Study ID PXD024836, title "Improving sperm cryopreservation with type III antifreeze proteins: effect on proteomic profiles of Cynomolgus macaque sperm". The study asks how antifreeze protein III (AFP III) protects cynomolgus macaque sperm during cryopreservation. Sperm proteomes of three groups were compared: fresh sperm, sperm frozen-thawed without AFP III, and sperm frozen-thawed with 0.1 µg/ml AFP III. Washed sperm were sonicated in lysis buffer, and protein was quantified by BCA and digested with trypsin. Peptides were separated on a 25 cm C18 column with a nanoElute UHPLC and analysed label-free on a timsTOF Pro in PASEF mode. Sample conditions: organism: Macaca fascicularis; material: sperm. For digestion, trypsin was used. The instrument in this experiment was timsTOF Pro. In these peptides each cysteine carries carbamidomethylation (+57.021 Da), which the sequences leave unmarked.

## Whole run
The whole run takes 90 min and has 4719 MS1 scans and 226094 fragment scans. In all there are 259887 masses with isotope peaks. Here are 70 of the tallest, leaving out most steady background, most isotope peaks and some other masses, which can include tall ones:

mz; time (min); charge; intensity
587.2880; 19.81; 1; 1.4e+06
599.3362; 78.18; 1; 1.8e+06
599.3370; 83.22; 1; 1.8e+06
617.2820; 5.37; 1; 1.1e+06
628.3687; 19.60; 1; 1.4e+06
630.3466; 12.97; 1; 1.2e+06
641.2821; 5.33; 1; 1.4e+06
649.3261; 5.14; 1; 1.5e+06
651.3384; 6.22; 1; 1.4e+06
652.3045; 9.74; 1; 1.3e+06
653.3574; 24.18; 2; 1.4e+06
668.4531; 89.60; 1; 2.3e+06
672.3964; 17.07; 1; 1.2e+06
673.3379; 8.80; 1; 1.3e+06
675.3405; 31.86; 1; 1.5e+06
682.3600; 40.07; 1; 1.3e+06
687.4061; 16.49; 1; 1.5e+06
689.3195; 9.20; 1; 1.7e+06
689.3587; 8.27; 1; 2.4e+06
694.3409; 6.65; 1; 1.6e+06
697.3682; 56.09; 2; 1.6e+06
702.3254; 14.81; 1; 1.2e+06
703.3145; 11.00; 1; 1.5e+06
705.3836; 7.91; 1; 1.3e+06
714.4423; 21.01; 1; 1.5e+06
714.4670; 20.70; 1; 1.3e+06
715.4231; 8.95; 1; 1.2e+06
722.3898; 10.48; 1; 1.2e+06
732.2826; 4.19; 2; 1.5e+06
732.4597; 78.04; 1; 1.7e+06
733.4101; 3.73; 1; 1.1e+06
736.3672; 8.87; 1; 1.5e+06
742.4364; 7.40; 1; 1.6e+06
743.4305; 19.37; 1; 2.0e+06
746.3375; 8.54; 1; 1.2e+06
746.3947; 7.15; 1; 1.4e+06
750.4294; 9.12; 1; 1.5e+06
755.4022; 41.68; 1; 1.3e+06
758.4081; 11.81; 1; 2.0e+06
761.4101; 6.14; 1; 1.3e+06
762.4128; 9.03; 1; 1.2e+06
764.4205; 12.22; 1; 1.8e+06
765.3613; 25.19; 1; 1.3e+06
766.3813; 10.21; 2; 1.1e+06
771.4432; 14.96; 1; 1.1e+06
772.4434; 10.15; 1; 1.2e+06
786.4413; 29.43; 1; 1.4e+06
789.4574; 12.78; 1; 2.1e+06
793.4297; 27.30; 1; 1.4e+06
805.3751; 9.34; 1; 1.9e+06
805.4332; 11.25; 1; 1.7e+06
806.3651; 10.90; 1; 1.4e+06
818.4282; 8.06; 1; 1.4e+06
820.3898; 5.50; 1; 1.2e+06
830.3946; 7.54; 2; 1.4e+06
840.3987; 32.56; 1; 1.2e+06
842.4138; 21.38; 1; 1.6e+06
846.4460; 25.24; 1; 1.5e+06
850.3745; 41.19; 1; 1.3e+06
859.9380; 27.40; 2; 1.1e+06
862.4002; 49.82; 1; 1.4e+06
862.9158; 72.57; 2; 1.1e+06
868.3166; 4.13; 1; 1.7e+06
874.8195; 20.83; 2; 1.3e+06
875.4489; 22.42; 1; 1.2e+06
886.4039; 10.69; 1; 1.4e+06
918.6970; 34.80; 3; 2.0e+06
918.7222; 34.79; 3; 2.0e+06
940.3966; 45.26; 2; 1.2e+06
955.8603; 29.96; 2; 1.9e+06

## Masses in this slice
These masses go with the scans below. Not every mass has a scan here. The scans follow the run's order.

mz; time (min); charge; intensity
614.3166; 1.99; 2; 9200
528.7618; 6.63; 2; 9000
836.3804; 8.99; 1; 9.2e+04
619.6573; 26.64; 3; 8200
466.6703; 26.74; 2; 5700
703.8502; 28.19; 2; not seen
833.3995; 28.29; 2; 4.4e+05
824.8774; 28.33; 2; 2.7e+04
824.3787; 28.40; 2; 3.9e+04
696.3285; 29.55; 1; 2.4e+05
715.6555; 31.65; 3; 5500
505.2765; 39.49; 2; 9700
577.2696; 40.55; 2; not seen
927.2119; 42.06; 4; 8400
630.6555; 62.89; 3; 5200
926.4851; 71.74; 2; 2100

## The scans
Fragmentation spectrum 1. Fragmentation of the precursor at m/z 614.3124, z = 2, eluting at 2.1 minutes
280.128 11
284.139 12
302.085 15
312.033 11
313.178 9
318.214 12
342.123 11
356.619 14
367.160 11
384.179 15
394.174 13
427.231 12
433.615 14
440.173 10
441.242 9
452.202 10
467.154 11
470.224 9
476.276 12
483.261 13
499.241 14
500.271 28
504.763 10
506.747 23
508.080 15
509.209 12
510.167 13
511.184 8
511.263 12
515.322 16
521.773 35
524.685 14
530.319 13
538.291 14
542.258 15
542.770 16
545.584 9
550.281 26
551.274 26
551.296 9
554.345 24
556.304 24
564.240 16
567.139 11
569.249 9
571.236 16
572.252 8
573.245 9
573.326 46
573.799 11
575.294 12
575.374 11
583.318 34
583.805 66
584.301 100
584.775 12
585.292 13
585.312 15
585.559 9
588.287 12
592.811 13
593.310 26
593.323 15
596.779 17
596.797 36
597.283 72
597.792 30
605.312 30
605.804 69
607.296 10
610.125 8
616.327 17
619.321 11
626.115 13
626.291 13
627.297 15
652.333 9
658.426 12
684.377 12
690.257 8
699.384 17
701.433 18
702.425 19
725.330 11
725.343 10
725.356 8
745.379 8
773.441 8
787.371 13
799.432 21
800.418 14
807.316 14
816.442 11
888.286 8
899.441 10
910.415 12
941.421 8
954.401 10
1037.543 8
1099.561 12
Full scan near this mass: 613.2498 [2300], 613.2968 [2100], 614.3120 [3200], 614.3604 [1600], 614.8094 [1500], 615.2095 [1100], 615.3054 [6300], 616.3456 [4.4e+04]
Peak annotations:
318.214	y2
476.276	y4
573.326	y5
701.433	y6
816.442	y7
521.773	y9++
1099.561	y10
550.281	y10++
910.415	b9
556.304	y5-NH3
799.432	y7-NH3
394.174	b4-H2O
510.167	b5-NH3
605.312	p-H2O++
605.804	p-NH3++
342.123	PED internal
Proposed peptide: QGPEDKPASK[Carbamyl]K
Confidence: 75%
Close rivals: QGPEDKPASKK[Carbamyl] (15%)
The site of the modification is ambiguous.

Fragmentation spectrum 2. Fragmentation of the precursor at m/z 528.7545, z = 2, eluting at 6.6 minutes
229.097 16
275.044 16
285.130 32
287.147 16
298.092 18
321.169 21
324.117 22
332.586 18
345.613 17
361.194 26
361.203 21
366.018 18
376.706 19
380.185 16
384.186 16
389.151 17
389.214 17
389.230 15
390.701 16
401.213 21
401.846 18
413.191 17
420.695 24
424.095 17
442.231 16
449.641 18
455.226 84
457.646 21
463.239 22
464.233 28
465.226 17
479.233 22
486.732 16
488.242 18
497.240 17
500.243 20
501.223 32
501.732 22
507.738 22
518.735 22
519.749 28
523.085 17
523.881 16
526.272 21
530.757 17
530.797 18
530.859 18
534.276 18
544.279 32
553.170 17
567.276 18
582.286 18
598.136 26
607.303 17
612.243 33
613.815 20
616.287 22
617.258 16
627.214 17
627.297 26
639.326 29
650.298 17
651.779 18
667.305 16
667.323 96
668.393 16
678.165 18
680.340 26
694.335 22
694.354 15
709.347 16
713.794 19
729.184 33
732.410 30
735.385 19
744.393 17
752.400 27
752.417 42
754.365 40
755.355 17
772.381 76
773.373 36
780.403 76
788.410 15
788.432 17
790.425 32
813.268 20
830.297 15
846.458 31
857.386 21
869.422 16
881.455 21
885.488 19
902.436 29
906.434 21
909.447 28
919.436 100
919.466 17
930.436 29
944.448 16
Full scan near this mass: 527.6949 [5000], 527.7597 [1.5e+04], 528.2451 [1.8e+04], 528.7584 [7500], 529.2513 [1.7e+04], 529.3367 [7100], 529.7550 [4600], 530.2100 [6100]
Peak annotations:
616.287	y5
772.381	y6
919.466	y7
285.130	b2
667.323	b5
780.403	b6
390.701	b6++
909.447	b7
455.226	b7++
501.223	y4-H2O
754.365	y6-H2O
755.355	y6-NH3
902.436	y7-NH3
650.298	b5-NH3
639.326	a5
752.417	a6
881.455	a7
519.749	p-H2O++
Proposed peptide: HFRPELEE
Confidence: 99%

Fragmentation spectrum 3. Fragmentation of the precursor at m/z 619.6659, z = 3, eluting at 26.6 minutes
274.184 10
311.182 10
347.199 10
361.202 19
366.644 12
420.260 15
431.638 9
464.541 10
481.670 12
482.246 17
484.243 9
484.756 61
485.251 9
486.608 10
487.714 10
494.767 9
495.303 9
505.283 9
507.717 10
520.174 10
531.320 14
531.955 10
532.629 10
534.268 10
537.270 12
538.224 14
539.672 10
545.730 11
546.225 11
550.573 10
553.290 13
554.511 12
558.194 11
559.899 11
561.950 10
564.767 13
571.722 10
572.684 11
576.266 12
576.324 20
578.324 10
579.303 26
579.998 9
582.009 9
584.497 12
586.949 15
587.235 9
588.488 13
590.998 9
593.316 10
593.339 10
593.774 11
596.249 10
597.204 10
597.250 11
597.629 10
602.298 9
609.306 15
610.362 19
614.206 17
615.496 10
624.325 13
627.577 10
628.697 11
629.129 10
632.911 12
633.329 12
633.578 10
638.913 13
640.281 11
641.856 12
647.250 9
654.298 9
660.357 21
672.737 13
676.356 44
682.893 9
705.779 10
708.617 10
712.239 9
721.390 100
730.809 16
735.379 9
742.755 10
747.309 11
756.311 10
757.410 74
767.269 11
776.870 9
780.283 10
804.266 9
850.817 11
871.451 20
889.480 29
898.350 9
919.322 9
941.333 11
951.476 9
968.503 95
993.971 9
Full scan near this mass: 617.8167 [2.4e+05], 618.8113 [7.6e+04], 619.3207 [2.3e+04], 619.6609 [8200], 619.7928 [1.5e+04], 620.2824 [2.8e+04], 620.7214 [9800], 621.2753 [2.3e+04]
Peak annotations:
531.320	y4
660.357	y5
757.410	y6
871.451	y7
968.503	y8
484.756	y8++
593.339	b6
721.390	b7
361.202	b7++
889.480	b9
951.476	y8-NH3
485.251	b10-NH3++
Proposed peptide: LAHVTAQPAPNPEDLKR
Confidence: 90%

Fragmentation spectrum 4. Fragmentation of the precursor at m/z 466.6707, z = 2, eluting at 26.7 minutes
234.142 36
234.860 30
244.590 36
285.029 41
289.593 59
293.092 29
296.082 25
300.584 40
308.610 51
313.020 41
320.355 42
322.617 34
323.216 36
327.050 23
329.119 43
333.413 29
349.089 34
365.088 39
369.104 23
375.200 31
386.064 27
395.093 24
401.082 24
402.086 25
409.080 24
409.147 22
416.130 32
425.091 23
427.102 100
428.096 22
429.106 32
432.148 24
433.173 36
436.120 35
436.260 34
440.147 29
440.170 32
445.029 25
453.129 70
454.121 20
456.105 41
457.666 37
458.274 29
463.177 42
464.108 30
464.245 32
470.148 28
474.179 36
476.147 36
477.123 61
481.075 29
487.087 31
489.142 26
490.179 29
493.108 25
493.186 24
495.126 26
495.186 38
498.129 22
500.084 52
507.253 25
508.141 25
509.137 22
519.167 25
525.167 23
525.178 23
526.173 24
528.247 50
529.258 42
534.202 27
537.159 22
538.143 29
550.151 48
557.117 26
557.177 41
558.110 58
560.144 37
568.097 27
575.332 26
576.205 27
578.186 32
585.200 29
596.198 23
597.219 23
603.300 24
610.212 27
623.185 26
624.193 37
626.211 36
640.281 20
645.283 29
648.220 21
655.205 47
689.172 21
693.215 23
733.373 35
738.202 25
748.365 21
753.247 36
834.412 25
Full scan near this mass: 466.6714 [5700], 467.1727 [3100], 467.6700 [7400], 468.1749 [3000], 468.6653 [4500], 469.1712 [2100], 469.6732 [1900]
Peak annotations: no assignments
Proposed peptide: no confident match

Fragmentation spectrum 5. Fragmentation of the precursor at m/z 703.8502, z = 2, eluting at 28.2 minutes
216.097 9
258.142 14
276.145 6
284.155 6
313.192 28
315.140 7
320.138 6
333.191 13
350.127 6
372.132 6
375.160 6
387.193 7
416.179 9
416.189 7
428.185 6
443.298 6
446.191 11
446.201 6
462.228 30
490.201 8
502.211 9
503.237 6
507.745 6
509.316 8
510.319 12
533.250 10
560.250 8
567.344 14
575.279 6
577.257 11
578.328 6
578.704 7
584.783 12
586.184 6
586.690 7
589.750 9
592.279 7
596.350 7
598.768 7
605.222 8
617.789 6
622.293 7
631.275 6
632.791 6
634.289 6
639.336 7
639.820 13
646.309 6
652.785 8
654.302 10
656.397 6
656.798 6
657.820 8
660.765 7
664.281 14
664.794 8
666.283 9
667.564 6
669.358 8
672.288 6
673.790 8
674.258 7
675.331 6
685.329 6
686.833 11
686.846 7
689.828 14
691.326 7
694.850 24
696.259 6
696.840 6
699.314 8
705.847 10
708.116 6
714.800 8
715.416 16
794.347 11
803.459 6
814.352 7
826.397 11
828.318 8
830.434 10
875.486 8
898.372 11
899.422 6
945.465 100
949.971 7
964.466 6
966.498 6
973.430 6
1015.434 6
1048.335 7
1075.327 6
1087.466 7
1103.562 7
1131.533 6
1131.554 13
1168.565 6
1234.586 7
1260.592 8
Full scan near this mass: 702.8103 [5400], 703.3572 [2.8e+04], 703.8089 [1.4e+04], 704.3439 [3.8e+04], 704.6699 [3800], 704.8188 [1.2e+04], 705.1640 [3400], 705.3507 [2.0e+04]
Peak annotations:
462.228	y3
577.257	y4
664.281	y5
898.372	y7
675.331	y11++
313.192	b3
509.316	b5
596.350	b6
830.434	b8
945.465	b9
1131.554	b10
1260.592	b11
258.142	y2-H2O
794.347	y6-NH3
578.328	b6-H2O
622.293	b11-NH3++
1103.562	a10
694.850	p-H2O++
Proposed peptide: GVRPVSFSDWEK
Confidence: 95%

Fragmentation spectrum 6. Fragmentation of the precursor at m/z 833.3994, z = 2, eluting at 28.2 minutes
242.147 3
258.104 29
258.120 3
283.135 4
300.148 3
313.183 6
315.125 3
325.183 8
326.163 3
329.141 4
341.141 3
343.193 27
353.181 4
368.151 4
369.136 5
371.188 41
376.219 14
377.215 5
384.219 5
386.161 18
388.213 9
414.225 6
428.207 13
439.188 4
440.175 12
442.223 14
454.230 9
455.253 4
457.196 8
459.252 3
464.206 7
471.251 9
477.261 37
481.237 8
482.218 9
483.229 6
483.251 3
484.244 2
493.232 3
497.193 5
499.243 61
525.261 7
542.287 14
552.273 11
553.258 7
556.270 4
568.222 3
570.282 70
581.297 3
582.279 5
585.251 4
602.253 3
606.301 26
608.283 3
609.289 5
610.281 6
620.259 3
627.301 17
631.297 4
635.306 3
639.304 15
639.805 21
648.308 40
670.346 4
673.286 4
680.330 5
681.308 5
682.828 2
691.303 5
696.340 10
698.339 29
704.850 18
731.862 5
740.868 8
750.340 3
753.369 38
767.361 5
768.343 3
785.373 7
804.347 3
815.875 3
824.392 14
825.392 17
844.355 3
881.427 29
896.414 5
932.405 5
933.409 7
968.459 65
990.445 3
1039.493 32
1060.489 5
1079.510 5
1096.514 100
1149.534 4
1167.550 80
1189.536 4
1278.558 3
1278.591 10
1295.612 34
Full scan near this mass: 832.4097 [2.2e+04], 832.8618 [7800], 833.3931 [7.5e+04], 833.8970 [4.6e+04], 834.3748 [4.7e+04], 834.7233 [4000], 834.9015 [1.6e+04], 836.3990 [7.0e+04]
Peak annotations:
376.219	y4
477.261	y5
606.301	y6
753.369	y7
881.427	y8
968.459	y9
1039.493	y10
1096.514	y11
1167.550	y12
1295.612	y13
648.308	y13++
704.850	y14++
258.104	b3
371.188	b4
499.243	b5
570.282	b6
627.301	b7
698.339	b8
785.373	b9
1060.489	b11
1189.536	b12
459.252	y5-H2O
1149.534	y12-H2O
1278.591	y13-NH3
639.304	y13-H2O++
696.340	y14-NH3++
353.181	b4-H2O
481.237	b5-H2O
482.218	b5-NH3
552.273	b6-H2O
553.258	b6-NH3
609.289	b7-H2O
610.281	b7-NH3
680.330	b8-H2O
681.308	b8-NH3
767.361	b9-H2O
768.343	b9-NH3
343.193	a4
471.251	a5
542.287	a6
670.346	a8
824.392	p-H2O++
242.147	LQ internal
313.183	ALQ internal
384.219	ALQA internal
428.207	DALQ internal
639.805	y13-H2O++ iso1
Proposed peptide: ADALQAGASQFETSAAK
Confidence: 99%

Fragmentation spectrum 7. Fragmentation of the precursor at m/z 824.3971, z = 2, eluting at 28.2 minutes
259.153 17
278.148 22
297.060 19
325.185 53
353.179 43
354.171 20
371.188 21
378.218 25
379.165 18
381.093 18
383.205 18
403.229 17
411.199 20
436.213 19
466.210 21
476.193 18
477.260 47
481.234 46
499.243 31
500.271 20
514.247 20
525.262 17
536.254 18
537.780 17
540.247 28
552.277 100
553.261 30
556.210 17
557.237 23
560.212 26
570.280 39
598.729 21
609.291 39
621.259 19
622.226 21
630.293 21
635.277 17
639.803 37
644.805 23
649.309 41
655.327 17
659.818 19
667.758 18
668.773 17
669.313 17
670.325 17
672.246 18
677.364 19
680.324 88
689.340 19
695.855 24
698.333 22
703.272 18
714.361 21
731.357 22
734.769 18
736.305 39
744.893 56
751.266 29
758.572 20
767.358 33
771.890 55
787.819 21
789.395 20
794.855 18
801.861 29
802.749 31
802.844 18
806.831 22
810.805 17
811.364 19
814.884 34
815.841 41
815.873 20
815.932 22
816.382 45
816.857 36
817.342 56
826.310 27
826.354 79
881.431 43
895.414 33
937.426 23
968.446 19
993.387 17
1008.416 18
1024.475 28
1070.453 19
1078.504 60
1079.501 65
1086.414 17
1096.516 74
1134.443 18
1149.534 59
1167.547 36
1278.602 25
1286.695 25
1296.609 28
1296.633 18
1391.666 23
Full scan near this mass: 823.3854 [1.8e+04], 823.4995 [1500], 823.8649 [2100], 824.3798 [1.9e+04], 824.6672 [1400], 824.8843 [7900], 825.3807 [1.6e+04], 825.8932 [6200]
Peak annotations: no assignments
Proposed peptide: none found

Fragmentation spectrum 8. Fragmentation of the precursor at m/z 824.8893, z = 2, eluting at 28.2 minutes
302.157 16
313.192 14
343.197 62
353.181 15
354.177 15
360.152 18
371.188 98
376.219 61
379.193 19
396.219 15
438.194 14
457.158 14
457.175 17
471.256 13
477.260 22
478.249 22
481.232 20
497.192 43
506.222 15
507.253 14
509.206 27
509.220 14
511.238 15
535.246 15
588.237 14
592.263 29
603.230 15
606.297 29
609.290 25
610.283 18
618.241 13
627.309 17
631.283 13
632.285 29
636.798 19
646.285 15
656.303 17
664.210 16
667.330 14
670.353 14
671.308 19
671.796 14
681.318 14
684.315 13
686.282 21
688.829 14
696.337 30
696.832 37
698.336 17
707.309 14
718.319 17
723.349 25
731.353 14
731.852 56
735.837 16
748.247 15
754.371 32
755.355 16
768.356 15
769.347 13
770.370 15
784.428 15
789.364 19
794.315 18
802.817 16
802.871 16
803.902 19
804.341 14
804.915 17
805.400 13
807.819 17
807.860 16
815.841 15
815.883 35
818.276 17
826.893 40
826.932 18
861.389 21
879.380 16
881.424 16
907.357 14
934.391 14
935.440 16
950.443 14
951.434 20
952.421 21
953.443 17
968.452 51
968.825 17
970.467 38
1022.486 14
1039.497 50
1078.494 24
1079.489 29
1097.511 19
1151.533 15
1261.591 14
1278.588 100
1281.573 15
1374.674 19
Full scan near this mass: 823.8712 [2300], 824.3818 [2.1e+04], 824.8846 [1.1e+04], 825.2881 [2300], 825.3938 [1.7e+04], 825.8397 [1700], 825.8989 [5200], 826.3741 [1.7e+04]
Compared with scan 6, this peptide measures about 17.02 Da lighter. Recurring here: that scan's b4, y4, y5, y6, y8, y9 and y10. Moved by the same mass, divided by the ion's charge: that scan's b7 to 610.283, b8 to 681.318, b9 to 768.356, y13 to 1278.588, y14++ to 696.337.
Peak annotations:
376.219	y4
477.260	y5
606.297	y6
881.424	y8
968.452	y9
1039.497	y10
1278.588	y13
696.337	y14++
731.852	y15++
789.364	y16++
371.188	b4
610.283	b7
681.318	b8
768.356	b9
950.443	y9-H2O
951.434	y9-NH3
1022.486	y10-NH3
511.238	y10-H2O++
1078.494	y11-H2O
1079.489	y11-NH3
1261.591	y13-NH3
631.283	y13-NH3++
1374.674	y14-NH3
723.349	y15-NH3++
353.181	b4-H2O
535.246	b6-H2O
592.263	b7-H2O
879.380	b10-NH3
343.197	a4
815.883	p-H2O++
506.222	QFET internal
696.832	y14++ iso1
Proposed peptide: ADALQ[Ammonia-loss]AGASQFETSAAK
Confidence: 65%

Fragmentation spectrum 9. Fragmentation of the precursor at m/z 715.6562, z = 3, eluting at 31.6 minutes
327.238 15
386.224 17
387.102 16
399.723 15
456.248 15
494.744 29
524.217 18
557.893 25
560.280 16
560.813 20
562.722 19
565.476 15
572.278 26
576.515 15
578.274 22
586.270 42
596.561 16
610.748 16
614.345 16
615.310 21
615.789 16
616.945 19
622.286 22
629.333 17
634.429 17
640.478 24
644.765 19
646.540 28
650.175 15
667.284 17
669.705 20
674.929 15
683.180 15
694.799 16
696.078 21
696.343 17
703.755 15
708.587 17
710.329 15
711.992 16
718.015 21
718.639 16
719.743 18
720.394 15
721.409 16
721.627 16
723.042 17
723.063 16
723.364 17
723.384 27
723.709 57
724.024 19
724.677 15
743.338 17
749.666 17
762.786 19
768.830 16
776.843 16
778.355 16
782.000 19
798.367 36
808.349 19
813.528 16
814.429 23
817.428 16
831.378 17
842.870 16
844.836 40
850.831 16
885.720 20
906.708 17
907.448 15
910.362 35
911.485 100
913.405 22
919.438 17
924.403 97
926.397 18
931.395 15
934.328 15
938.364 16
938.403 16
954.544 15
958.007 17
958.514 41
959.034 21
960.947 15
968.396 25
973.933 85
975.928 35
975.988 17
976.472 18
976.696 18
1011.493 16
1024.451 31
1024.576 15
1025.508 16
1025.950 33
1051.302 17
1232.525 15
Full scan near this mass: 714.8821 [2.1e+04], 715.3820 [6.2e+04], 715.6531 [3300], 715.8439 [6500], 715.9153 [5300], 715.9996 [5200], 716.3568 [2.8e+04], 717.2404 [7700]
Peak annotations:
798.367	y6
913.405	y7
842.870	y14++
924.403	y15++
973.933	y16++
1024.451	y17++
776.843	y13-H2O++
Proposed peptide: PTVYNSPTDKEDYMTDLR
Confidence: 55%

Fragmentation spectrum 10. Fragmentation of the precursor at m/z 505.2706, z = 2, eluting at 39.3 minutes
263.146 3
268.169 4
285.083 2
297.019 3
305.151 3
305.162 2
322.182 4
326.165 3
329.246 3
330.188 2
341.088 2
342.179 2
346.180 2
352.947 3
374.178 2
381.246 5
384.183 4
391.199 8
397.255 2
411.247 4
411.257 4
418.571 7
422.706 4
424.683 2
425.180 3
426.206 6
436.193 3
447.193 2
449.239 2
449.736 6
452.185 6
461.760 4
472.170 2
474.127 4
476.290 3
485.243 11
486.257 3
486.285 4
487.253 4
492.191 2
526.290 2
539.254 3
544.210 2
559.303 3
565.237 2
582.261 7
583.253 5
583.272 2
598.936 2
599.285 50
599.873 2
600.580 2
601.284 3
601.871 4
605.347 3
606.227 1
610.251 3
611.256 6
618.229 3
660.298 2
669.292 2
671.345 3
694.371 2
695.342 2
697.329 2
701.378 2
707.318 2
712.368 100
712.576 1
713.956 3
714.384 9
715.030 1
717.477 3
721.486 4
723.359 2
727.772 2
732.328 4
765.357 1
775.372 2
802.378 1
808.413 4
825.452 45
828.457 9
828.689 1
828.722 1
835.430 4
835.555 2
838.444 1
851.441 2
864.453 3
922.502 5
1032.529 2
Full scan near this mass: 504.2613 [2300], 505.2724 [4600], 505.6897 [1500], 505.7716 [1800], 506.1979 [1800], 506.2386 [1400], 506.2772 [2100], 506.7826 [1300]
Peak annotations:
322.182	y2
485.243	y3
599.285	y4
712.368	y5
825.452	y6
922.502	y7
461.760	y7++
411.257	b4
835.430	b7
305.162	y2-NH3
582.261	y4-NH3
695.342	y5-NH3
808.413	y6-NH3
671.345	b6-NH3
425.180	NYF internal
Proposed peptide: SPILNYFR
Confidence: 99%

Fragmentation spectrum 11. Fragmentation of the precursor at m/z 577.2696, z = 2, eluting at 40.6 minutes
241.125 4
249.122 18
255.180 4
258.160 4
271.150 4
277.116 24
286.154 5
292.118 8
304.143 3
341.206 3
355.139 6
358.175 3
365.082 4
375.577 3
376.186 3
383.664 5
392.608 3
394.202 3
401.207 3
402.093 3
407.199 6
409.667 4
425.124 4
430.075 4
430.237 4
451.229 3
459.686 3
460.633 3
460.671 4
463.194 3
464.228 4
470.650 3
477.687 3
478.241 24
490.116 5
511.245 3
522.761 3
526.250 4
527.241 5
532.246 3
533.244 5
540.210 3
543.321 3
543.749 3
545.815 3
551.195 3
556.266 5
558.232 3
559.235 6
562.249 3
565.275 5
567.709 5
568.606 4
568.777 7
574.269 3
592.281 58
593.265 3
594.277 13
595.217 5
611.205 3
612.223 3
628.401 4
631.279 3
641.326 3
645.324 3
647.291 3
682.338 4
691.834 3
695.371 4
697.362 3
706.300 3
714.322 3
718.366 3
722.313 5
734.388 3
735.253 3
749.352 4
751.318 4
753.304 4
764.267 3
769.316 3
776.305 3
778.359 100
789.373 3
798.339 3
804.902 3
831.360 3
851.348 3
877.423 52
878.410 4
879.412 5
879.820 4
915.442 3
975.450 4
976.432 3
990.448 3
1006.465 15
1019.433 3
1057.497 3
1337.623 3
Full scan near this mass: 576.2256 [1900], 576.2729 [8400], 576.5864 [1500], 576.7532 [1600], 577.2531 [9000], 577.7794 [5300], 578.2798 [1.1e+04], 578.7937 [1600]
Peak annotations:
407.199	y3
478.241	y4
592.281	y5
778.359	y6
877.423	y7
1006.465	y8
277.116	b2
376.186	b3
574.269	y5-H2O
358.175	b3-H2O
249.122	a2
286.154	VW internal
Proposed peptide: FEVWNAMTR
Confidence: 99%

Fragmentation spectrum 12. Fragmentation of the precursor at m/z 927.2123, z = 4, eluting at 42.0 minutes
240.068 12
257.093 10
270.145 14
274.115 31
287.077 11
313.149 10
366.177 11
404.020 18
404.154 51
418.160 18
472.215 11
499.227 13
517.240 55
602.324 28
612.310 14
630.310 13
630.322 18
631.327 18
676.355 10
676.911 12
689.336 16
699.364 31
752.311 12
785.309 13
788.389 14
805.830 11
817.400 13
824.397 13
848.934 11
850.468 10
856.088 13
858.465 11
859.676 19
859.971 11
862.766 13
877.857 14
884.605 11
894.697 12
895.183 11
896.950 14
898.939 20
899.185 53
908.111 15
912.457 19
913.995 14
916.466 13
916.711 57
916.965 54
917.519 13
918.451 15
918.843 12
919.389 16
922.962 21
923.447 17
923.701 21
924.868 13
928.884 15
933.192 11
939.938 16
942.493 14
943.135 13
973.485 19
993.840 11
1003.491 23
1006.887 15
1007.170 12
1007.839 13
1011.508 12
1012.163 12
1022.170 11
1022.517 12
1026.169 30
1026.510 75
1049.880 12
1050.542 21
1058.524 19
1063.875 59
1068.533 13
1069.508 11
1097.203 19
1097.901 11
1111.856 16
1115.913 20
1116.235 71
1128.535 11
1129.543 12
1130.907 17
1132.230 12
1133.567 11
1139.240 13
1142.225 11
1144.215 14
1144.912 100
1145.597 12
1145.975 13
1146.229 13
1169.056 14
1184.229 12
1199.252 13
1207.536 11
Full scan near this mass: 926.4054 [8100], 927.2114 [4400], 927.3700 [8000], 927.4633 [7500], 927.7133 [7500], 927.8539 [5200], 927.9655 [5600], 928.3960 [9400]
Peak annotations:
699.364	y7
1128.535	y20++
973.485	y26+++
1007.170	y27+++
1026.169	y28+++
1063.875	y29+++
1115.913	y31+++
1144.912	y32+++
898.939	y33++++
274.115	b2
517.240	b5
630.322	b6
788.389	b8
676.355	b13++
1022.170	b28+++
1169.056	y21-H2O++
499.227	b5-H2O
612.310	b6-H2O
602.324	a6
922.962	p-NH3++++
404.154	CSGV internal
899.185	y33++++ iso1
1026.510	y28+++ iso1
Proposed peptide: LCSGVLGTVVHGK[Carbamyl]VLQHYQESDKGEELGPGNVQK
Confidence: 30%

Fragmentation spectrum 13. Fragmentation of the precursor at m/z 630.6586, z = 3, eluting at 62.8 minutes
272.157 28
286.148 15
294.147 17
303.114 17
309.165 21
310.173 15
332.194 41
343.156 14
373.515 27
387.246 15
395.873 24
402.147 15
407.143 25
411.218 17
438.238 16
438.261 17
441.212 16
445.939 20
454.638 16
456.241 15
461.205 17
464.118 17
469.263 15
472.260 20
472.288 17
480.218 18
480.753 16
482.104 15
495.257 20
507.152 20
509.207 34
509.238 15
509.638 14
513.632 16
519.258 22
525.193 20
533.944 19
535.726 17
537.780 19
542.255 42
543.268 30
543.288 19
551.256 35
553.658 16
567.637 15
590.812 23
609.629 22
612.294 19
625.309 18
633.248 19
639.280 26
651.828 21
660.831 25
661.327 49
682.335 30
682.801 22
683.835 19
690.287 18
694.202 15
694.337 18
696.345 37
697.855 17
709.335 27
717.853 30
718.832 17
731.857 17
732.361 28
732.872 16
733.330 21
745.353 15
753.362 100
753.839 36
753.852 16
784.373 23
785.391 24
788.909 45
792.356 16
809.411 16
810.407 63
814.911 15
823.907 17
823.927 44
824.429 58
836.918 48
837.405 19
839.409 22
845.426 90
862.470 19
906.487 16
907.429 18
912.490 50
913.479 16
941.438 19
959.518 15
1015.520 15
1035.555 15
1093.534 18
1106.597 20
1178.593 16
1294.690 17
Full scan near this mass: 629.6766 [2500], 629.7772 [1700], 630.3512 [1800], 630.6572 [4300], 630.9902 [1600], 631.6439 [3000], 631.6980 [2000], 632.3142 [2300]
Peak annotations: no assignments
Proposed peptide: unknown

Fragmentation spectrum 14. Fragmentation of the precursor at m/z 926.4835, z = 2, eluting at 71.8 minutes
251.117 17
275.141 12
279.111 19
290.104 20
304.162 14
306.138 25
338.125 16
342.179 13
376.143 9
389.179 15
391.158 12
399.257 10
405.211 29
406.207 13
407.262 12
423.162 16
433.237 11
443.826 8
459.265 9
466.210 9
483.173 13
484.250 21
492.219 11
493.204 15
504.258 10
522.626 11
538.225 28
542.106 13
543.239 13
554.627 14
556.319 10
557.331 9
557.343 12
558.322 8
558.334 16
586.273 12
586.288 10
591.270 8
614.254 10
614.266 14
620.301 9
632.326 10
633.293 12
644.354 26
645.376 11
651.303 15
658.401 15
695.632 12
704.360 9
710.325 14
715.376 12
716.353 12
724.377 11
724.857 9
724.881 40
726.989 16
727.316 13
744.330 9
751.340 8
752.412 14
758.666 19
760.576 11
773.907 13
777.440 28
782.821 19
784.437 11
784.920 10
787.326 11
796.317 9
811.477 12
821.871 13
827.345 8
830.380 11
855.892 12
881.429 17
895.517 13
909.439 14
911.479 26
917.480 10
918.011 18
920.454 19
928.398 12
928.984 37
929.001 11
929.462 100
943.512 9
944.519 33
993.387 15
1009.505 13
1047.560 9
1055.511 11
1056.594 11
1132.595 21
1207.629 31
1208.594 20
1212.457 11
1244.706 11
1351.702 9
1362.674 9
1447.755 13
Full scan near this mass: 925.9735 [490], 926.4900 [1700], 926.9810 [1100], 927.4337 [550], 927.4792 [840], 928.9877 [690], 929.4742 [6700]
Peak annotations:
557.343	y5
644.354	y6
943.512	y9
1056.594	y10
1447.755	y13
724.377	y13++
773.907	y14++
306.138	b3
405.211	b4
633.293	b6
909.439	b8
1208.594	b11
715.376	y13-H2O++
484.250	b5-H2O
917.480	p-H2O++
Proposed peptide: TGFVPMYIGEISPTALR
Confidence: 65%

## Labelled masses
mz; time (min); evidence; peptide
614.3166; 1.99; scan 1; QGPEDKPASK[Carbamyl]K (site uncertain)
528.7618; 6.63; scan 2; HFRPELEE
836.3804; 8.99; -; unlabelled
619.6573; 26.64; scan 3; LAHVTAQPAPNPEDLKR
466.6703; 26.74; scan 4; unlabelled
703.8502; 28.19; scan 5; GVRPVSFSDWEK
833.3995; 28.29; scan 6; ADALQAGASQFETSAAK
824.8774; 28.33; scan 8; ADALQ[Ammonia-loss]AGASQFETSAAK (uncertain)
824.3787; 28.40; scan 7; unlabelled
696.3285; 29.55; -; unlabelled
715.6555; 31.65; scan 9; PTVYNSPTDKEDYMTDLR (uncertain)
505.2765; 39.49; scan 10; SPILNYFR
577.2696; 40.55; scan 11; FEVWNAMTR
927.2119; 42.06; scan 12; LCSGVLGTVVHGK[Carbamyl]VLQHYQESDKGEELGPGNVQK (only a guess)
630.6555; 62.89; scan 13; unlabelled
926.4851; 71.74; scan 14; TGFVPMYIGEISPTALR (uncertain)